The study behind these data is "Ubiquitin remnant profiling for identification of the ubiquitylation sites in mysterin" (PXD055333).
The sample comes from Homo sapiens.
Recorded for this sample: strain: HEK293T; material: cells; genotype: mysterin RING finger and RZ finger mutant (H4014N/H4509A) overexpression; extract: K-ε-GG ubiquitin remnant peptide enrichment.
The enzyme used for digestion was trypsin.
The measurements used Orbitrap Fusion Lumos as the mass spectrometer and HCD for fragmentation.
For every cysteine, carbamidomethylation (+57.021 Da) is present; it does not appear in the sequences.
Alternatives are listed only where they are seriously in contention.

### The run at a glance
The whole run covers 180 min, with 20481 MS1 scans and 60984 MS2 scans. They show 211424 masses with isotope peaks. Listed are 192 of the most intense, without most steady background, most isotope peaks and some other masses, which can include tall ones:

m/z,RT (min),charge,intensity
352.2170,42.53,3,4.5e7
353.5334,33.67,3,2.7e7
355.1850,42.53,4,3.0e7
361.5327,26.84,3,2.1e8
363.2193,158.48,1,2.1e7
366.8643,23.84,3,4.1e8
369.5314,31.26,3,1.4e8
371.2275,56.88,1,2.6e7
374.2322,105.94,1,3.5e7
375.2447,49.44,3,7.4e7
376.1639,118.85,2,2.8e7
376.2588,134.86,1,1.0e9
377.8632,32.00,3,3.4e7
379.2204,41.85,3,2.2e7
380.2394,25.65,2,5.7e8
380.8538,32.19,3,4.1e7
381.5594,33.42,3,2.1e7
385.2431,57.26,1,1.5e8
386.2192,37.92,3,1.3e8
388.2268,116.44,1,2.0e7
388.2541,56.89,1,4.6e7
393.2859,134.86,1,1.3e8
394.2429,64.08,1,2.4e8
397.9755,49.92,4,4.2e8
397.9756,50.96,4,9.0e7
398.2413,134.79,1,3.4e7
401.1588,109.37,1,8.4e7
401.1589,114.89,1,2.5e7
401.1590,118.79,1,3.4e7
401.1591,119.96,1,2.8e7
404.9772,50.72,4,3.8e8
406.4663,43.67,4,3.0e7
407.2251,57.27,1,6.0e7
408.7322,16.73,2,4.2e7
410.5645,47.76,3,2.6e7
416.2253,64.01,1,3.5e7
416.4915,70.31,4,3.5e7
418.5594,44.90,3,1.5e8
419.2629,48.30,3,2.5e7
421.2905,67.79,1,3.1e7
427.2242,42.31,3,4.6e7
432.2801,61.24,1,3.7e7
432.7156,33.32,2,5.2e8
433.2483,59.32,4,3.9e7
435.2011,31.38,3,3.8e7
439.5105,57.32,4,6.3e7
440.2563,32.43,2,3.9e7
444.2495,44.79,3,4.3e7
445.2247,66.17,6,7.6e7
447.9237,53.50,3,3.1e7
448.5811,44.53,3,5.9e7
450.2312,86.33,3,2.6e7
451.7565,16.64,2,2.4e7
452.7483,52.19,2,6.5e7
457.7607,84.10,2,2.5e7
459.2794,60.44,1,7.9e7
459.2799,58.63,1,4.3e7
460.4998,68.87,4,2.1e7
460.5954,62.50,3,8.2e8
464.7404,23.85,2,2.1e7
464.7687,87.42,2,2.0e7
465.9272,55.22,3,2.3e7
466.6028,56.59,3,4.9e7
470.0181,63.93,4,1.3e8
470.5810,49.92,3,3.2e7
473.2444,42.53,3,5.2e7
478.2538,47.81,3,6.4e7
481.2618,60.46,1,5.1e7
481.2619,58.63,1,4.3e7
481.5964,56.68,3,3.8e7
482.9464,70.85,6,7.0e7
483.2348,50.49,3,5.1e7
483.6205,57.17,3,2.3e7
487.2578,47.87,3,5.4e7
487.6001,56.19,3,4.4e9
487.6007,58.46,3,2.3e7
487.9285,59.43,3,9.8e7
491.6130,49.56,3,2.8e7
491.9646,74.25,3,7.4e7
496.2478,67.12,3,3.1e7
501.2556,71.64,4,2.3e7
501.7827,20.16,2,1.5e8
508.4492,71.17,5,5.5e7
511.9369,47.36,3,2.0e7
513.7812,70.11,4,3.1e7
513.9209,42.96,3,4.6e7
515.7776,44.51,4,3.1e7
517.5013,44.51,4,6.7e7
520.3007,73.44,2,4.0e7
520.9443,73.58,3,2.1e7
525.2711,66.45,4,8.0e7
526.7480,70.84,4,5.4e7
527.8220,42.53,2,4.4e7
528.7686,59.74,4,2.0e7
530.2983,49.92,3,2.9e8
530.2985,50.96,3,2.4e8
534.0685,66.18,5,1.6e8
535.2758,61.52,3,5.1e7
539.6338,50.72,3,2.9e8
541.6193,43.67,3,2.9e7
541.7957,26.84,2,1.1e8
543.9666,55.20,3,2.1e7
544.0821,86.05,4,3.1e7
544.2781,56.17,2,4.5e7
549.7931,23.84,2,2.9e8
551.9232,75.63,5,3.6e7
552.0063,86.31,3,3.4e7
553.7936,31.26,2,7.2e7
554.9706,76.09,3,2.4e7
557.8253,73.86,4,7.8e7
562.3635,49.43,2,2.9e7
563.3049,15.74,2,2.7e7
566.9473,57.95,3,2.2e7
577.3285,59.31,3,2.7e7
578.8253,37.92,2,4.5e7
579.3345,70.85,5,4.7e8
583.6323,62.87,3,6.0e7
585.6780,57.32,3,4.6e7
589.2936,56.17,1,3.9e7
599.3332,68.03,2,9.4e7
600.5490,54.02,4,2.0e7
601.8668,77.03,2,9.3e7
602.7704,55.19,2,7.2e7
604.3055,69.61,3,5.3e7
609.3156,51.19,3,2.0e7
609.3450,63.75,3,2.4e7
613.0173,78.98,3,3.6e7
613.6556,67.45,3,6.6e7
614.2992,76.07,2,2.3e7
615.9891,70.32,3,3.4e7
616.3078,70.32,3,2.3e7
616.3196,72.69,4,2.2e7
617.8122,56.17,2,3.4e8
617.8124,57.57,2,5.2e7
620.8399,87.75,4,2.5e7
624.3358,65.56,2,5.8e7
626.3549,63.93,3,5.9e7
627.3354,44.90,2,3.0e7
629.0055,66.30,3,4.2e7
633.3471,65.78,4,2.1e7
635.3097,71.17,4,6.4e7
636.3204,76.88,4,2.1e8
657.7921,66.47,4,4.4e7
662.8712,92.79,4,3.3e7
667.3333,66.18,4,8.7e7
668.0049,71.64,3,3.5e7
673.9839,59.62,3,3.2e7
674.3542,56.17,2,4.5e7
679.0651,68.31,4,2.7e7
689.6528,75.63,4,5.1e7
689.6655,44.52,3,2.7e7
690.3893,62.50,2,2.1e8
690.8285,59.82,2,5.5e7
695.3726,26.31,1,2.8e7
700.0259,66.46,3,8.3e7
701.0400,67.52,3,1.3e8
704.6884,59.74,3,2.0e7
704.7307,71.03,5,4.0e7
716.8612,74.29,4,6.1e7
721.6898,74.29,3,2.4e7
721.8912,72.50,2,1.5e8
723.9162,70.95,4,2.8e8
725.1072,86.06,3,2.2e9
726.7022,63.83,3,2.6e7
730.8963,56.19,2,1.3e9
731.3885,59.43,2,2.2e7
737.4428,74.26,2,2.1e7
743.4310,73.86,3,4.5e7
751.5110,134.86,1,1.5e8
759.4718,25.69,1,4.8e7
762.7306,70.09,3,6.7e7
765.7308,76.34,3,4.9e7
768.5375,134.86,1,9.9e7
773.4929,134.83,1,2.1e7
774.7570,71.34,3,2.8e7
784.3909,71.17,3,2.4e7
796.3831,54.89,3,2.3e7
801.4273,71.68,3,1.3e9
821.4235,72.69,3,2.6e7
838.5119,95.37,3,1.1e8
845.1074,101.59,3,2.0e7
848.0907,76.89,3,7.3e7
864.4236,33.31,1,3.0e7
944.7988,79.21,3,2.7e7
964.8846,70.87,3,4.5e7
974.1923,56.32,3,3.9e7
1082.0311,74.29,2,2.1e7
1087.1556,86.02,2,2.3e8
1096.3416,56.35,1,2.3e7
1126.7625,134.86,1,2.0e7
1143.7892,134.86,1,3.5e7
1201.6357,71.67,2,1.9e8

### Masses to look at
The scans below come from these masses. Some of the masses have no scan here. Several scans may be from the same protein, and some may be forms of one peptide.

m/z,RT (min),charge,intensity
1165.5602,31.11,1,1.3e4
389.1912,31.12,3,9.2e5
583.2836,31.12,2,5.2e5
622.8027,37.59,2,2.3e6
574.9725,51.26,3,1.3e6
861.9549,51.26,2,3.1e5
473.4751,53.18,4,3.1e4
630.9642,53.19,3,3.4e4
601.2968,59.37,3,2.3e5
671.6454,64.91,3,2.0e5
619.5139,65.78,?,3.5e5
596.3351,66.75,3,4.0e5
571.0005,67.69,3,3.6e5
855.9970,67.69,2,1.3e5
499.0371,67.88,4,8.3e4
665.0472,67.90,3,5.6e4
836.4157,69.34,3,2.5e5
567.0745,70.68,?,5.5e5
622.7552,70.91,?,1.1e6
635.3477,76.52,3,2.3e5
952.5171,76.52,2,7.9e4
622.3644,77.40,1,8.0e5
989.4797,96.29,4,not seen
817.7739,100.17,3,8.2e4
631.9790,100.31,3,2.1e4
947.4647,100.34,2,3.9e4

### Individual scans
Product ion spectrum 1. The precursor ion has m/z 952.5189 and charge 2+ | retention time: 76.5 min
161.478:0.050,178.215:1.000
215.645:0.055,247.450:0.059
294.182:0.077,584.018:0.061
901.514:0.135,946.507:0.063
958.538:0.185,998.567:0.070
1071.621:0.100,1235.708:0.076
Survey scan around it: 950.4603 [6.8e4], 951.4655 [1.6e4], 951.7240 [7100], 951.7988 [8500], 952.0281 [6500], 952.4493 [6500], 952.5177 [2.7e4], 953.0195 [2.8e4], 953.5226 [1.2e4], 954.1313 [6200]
What it could be:
1. ADIK[GG]QYIGPPSAAAIFK, probability 0.90
Protein: Pachytene checkpoint protein 2 homolog (TRIP13, Q15645)
Assignments:
294.182,y2
901.514,y9
946.507,b7
958.538,y10
1071.621,y11

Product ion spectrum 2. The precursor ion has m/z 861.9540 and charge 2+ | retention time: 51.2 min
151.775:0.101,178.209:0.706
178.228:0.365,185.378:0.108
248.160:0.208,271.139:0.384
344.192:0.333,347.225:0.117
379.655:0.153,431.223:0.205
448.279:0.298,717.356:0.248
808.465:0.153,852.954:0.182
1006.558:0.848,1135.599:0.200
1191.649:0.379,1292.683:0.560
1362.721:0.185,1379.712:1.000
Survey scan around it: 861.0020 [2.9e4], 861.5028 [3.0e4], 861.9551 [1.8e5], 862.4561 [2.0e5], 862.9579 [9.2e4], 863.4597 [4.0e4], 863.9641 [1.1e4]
What it could be:
1. TK[GG]STGGAPTFNVTVTK, probability 0.99
Protein: Profilin-1 (PFN1, P07737)
Assignments:
248.160,y2
344.192,b2
347.225,y3
431.223,b3
448.279,y4
717.356,b7
808.465,y7
852.954,prec-H2O²⁺
1006.558,y9
1191.649,y12
1292.683,y13
1379.712,y14

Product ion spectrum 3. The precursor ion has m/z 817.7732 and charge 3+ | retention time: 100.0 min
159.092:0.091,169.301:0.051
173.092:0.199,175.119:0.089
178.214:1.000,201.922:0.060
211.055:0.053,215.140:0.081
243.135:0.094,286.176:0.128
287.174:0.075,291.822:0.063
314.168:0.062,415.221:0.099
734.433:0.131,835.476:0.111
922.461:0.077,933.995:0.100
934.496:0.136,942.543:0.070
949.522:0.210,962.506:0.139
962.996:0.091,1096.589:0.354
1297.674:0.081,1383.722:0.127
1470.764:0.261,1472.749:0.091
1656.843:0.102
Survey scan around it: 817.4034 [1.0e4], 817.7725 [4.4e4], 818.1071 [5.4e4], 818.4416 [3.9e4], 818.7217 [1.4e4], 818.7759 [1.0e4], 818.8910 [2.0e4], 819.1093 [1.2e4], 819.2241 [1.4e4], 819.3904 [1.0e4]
What it could be:
1. TAIELGPLWSSSLFNTGFLK[GG]R, probability 0.99
Protein: tRNA (guanine(27)-N(2))-dimethyltransferase (TRMT1L, Q7Z2T5)
Assignments:
159.092,imm(W)
173.092,b2
175.119,y1
215.140,internal IE-CO
243.135,internal IE
286.176,b3
314.168,internal AIE
415.221,b4
734.433,y5
835.476,y6
933.995,y15²⁺
934.496,y15²⁺+i
949.522,y7
962.506,y16²⁺
1096.589,y8
1383.722,y11
1470.764,y12
1656.843,y13

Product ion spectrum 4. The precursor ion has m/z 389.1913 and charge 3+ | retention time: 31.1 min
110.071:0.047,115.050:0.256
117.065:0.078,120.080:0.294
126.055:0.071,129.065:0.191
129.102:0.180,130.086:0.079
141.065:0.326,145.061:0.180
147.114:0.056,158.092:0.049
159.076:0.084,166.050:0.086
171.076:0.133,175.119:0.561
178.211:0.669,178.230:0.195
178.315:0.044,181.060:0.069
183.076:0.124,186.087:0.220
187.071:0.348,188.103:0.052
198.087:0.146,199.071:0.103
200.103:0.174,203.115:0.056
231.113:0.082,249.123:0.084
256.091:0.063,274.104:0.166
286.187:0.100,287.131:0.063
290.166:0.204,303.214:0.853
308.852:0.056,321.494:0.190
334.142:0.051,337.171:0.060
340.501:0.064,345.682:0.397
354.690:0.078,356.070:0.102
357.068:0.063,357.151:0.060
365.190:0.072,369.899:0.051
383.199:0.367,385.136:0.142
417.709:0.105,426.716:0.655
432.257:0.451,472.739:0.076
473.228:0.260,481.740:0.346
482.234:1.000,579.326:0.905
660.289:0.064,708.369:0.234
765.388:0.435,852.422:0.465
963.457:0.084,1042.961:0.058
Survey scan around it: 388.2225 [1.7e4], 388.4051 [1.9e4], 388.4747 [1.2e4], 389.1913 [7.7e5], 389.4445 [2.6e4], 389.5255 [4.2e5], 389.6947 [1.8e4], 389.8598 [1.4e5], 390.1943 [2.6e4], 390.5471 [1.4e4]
What it could be:
1. GGAQSGEFEKR, probability 0.99
Protein: Adenomatous polyposis coli protein (APC, P25054)
Assignments:
115.050,b2
117.065,internal SG-CO
120.080,imm(F)
129.065,internal GA
145.061,internal SG
158.092,a3
159.076,internal GE-CO
175.119,y1
186.087,b3
187.071,internal GE
200.103,internal AQ
256.091,internal SGE-H2O
274.104,internal SGE
286.187,y2-NH3
290.166,y4²⁺
303.214,y2
334.142,internal GEF
345.682,y5-H2O²⁺
354.690,y5²⁺
383.199,y6²⁺
417.709,y7-H2O²⁺
426.716,y7²⁺
432.257,y3
481.740,y8-H2O²⁺
482.234,y8-NH3²⁺
579.326,y4
708.369,y5
765.388,y6
852.422,y7
963.457,y8-NH3

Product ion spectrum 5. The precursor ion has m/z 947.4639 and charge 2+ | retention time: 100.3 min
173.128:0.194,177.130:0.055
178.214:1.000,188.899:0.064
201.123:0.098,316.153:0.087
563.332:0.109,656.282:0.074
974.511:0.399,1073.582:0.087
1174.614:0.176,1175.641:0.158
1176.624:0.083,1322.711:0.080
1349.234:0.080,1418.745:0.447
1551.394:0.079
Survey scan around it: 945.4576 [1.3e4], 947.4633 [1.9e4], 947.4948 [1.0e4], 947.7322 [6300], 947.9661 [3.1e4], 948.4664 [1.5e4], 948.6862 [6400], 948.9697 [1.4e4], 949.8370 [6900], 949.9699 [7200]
What it could be:
1. TVDCPFTVTFYGALFR, probability 0.90
Protein: Dual specificity mitogen-activated protein kinase kinase 6 (MAP2K6, P52564)
Assignments:
173.128,a2
201.123,b2
316.153,b3
563.332,y5
974.511,y8
1073.582,y9
1174.614,y10
1418.745,y12

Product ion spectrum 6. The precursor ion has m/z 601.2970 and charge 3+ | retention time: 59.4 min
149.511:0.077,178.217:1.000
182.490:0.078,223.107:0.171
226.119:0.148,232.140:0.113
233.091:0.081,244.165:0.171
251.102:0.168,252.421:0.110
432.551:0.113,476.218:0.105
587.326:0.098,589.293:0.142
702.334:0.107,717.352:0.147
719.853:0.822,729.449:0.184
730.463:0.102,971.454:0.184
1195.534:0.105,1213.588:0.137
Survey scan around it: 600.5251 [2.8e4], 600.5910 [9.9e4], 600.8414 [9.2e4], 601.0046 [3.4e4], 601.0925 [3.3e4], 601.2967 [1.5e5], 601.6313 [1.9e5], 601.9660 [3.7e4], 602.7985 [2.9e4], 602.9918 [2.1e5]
What it could be:
1. YSIPQK[GG]TDSYFNPK, probability 0.90
Protein: tRNA (guanine(27)-N(2))-dimethyltransferase (TRMT1L, Q7Z2T5)
Assignments:
223.107,a2
226.119,internal PQ
233.091,b2-H2O
244.165,y2
251.102,b2
589.293,b5
719.853,y11²⁺
971.454,y8
1213.588,y9

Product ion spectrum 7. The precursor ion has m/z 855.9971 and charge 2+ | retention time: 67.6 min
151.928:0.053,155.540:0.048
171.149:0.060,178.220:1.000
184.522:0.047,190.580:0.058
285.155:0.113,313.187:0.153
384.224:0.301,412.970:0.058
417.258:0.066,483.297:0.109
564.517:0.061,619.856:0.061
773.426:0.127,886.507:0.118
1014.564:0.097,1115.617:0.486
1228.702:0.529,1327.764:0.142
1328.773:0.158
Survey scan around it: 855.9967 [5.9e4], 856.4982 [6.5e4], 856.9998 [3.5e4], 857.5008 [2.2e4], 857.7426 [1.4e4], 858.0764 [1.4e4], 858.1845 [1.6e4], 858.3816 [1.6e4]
What it could be:
1. VVNAVLTQIDQIK[GG]R, probability 0.99
Protein: Pachytene checkpoint protein 2 homolog (TRIP13, Q15645)
Assignments:
171.149,a2
285.155,internal VNA
313.187,b3
384.224,b4
417.258,y2
483.297,b5
773.426,y5
886.507,y6
1014.564,y7
1115.617,y8
1228.702,y9
1327.764,y10
1328.773,y10+i

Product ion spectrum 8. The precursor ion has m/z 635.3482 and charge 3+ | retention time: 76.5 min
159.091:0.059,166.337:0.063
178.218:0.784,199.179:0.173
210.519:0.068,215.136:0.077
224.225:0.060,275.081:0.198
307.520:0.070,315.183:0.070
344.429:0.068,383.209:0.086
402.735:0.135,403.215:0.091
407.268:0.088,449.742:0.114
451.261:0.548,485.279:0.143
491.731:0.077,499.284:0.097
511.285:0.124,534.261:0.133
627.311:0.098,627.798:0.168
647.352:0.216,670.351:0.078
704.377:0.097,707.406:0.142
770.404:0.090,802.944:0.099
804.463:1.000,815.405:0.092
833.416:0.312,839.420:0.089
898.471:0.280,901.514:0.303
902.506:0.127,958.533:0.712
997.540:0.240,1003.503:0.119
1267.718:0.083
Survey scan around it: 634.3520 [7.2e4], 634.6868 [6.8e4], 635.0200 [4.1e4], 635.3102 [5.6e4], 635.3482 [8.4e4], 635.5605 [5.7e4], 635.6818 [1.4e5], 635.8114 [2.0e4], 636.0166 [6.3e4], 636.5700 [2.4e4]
What it could be:
1. ADIK[GG]QYIGPPSAAAIFK, probability 0.99
Protein: Pachytene checkpoint protein 2 homolog (TRIP13, Q15645)
Assignments:
402.735,y8²⁺
407.268,y3
451.261,y9²⁺
511.285,internal PSAAAI
647.352,internal IK[GG]QY
670.351,b5
707.406,y7
802.944,y14²⁺
804.463,y8
815.405,b6-H2O
833.416,b6
901.514,y9
958.533,y10

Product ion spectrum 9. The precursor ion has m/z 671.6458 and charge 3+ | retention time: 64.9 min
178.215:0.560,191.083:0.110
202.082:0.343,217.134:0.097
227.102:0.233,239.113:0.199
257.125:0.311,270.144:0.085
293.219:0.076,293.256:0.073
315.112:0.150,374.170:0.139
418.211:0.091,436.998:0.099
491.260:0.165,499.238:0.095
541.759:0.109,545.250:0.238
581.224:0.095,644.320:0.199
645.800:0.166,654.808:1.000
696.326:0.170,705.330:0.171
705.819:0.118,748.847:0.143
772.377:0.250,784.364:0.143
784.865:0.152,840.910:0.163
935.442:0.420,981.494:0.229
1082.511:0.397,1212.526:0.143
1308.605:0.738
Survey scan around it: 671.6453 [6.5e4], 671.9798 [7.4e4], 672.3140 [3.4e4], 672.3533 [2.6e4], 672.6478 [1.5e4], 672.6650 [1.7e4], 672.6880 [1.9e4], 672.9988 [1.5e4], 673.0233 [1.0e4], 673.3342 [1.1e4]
What it could be: no peptide assigned

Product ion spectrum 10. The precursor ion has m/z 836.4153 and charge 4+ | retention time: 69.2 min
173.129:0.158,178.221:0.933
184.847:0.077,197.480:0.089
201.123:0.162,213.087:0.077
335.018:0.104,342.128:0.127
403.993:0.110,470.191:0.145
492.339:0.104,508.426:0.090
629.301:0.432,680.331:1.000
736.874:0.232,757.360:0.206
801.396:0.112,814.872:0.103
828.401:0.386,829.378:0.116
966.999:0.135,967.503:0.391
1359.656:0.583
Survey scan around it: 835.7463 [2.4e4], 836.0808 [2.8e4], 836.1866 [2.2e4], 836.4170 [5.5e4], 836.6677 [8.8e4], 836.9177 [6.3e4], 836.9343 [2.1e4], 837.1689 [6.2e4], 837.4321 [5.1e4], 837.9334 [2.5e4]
What it could be: no peptide assigned

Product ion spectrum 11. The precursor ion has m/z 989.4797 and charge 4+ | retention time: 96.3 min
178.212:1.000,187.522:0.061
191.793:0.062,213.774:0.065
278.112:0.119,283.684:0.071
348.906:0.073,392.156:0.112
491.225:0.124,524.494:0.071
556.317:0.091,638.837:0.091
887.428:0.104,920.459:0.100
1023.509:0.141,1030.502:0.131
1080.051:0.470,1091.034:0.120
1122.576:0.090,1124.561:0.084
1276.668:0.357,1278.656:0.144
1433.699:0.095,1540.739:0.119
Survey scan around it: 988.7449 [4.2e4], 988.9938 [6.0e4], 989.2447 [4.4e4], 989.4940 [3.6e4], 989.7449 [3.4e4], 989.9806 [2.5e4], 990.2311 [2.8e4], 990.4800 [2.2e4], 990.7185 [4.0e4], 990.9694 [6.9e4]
What it could be: unidentified

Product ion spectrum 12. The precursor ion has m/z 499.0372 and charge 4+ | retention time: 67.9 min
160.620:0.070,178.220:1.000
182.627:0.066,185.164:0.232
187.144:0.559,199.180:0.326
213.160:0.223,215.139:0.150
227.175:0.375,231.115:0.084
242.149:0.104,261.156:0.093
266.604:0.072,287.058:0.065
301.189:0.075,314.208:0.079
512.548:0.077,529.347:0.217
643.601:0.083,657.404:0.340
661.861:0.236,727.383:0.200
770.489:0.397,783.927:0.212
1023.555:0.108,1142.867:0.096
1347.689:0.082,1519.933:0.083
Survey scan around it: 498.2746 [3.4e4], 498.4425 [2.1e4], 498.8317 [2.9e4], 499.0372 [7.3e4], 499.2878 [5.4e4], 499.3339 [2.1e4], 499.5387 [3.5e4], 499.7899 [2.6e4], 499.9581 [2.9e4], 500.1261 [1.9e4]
What it could be:
1. TLVLLMGK[GG]EGVHGGLINK, probability 0.90
Protein: Profilin-1 (PFN1, P07737)
Assignments:
187.144,a2
215.139,b2
261.156,y2
301.189,y6²⁺
314.208,b3
661.861,y12²⁺
727.383,y13²⁺
783.927,y14²⁺
1023.555,y10

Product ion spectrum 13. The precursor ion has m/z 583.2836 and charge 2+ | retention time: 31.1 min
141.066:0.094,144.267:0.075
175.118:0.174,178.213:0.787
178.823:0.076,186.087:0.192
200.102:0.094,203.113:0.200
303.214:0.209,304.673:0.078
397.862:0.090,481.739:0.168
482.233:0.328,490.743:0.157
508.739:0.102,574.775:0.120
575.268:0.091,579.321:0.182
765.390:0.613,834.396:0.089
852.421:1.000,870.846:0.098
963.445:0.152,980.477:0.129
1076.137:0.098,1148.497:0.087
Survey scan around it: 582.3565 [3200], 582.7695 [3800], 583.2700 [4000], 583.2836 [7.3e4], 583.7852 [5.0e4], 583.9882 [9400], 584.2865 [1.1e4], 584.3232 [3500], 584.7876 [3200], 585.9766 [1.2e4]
The same neutral mass as scan 4, in a different charge state and at about the same time. Shared peaks include scan 4's b3, y1, y2, y4, y6 and y7.
What it could be:
1. GGAQSGEFEKR, probability 0.99
Protein: Adenomatous polyposis coli protein (APC, P25054)
Assignments:
175.118,y1
186.087,b3
200.102,internal AQ
303.214,y2
481.739,y8-H2O²⁺
482.233,y8-NH3²⁺
490.743,y8²⁺
574.775,prec-NH3²⁺
579.321,y4
765.390,y6
852.421,y7
963.445,y8-NH3
980.477,y8

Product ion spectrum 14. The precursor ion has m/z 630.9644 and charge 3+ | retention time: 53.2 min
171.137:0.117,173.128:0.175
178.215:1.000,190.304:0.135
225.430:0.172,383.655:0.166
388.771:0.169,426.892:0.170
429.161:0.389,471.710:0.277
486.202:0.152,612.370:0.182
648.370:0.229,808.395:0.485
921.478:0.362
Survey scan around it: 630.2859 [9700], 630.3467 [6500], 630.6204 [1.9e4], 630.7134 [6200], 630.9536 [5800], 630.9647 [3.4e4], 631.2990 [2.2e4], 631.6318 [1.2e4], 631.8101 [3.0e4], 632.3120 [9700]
What it could be:
1. MGAHYHCIICSATITR, probability 0.90
Protein: tRNA (guanine(27)-N(2))-dimethyltransferase (TRMT1L, Q7Z2T5)
Assignments:
429.161,b7²⁺
648.370,y6
808.395,y7
921.478,y8

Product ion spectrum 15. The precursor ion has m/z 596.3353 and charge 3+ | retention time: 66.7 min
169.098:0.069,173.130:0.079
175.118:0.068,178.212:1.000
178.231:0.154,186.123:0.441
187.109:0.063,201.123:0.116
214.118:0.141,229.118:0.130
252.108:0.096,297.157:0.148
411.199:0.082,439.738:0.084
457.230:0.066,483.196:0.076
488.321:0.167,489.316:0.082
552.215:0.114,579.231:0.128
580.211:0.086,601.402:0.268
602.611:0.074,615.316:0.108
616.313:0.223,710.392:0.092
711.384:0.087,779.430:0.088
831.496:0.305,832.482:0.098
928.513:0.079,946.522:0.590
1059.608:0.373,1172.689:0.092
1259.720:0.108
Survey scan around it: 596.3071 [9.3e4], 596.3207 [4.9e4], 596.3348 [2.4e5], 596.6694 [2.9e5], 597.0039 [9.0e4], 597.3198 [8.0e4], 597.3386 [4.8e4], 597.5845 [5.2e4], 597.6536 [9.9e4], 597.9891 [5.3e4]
What it could be:
1. NVQSVSIIDTELK[GG]VK, probability 0.99
Protein: Pachytene checkpoint protein 2 homolog (TRIP13, Q15645)
Assignments:
169.098,internal SV-H2O
173.130,internal SI-CO
186.123,a2
187.109,internal SV
201.123,internal SI
214.118,b2
229.118,internal ID
411.199,b4-H2O
488.321,y3
601.402,y4
615.316,b6
710.392,b7-H2O
831.496,y6
928.513,y7-H2O
946.522,y7
1059.608,y8
1172.689,y9
1259.720,y10

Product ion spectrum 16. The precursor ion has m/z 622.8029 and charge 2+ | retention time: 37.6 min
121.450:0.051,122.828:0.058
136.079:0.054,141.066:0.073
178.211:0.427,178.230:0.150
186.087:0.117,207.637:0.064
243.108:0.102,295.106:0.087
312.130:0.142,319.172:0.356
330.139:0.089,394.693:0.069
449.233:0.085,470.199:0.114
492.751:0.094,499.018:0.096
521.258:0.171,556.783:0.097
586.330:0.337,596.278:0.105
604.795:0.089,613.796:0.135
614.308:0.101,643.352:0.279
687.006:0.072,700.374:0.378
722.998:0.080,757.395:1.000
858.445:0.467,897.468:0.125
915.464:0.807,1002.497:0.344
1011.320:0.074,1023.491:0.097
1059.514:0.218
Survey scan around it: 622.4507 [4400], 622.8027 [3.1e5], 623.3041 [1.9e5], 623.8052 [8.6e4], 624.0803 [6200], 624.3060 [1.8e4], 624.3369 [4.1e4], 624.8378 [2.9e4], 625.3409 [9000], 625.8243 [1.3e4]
What it could be:
1. GGAGSGTGGGPGLGSR, probability 0.99
Protein: Trafficking protein particle complex subunit 14 (TRAPPC14, Q8WVR3)
Assignments:
186.087,b3
243.108,b4
312.130,b5-H2O
319.172,y3
330.139,b5
449.233,y11-H2O²⁺
470.199,b7-H2O
492.751,y12-H2O²⁺
521.258,y13-H2O²⁺
586.330,y6
613.796,prec-H2O²⁺
643.352,y7
700.374,y8
757.395,y9
858.445,y10
915.464,y11
1002.497,y12
1059.514,y13

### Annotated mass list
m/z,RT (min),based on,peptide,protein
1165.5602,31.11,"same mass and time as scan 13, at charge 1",GGAQSGEFEKR,APC
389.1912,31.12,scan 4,GGAQSGEFEKR,APC
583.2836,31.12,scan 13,GGAQSGEFEKR,APC
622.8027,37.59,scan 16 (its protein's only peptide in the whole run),GGAGSGTGGGPGLGSR,TRAPPC14 (rests on one peptide)
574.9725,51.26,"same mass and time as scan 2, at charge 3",TK[GG]STGGAPTFNVTVTK,PFN1
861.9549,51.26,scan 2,TK[GG]STGGAPTFNVTVTK,PFN1
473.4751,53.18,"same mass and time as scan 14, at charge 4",MGAHYHCIICSATITR,TRMT1L
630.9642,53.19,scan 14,MGAHYHCIICSATITR,TRMT1L
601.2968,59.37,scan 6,YSIPQK[GG]TDSYFNPK,TRMT1L
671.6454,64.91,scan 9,unknown,-
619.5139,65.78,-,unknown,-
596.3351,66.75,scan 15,NVQSVSIIDTELK[GG]VK,TRIP13
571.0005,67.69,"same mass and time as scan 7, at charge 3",VVNAVLTQIDQIK[GG]R,TRIP13
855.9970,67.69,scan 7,VVNAVLTQIDQIK[GG]R,TRIP13
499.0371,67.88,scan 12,TLVLLMGK[GG]EGVHGGLINK,PFN1
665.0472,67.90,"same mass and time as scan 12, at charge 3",TLVLLMGK[GG]EGVHGGLINK,PFN1
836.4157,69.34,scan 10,unknown,-
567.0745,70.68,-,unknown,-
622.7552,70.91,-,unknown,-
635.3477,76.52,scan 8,ADIK[GG]QYIGPPSAAAIFK,TRIP13
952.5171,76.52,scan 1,ADIK[GG]QYIGPPSAAAIFK,TRIP13
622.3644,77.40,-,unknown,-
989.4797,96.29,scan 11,unknown,-
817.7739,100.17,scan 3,TAIELGPLWSSSLFNTGFLK[GG]R,TRMT1L
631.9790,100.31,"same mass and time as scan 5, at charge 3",TVDCPFTVTFYGALFR,MAP2K6
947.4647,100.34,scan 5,TVDCPFTVTFYGALFR,MAP2K6

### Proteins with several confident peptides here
- Scans 1, 7, 8 and 15: 3 peptides of Pachytene checkpoint protein 2 homolog (TRIP13, Q15645). These scans cover residues 69-83, 276-289 and 313-329 of its 432 residues.
- Scans 2 and 12: 2 peptides of Profilin-1 (PFN1, P07737). These scans cover residues 90-105 and 109-126 of its 140 residues.
- Scans 3, 6 and 14: 3 peptides of tRNA (guanine(27)-N(2))-dimethyltransferase (TRMT1L, Q7Z2T5). These scans cover residues 180-195, 242-255 and 523-543 of its 733 residues.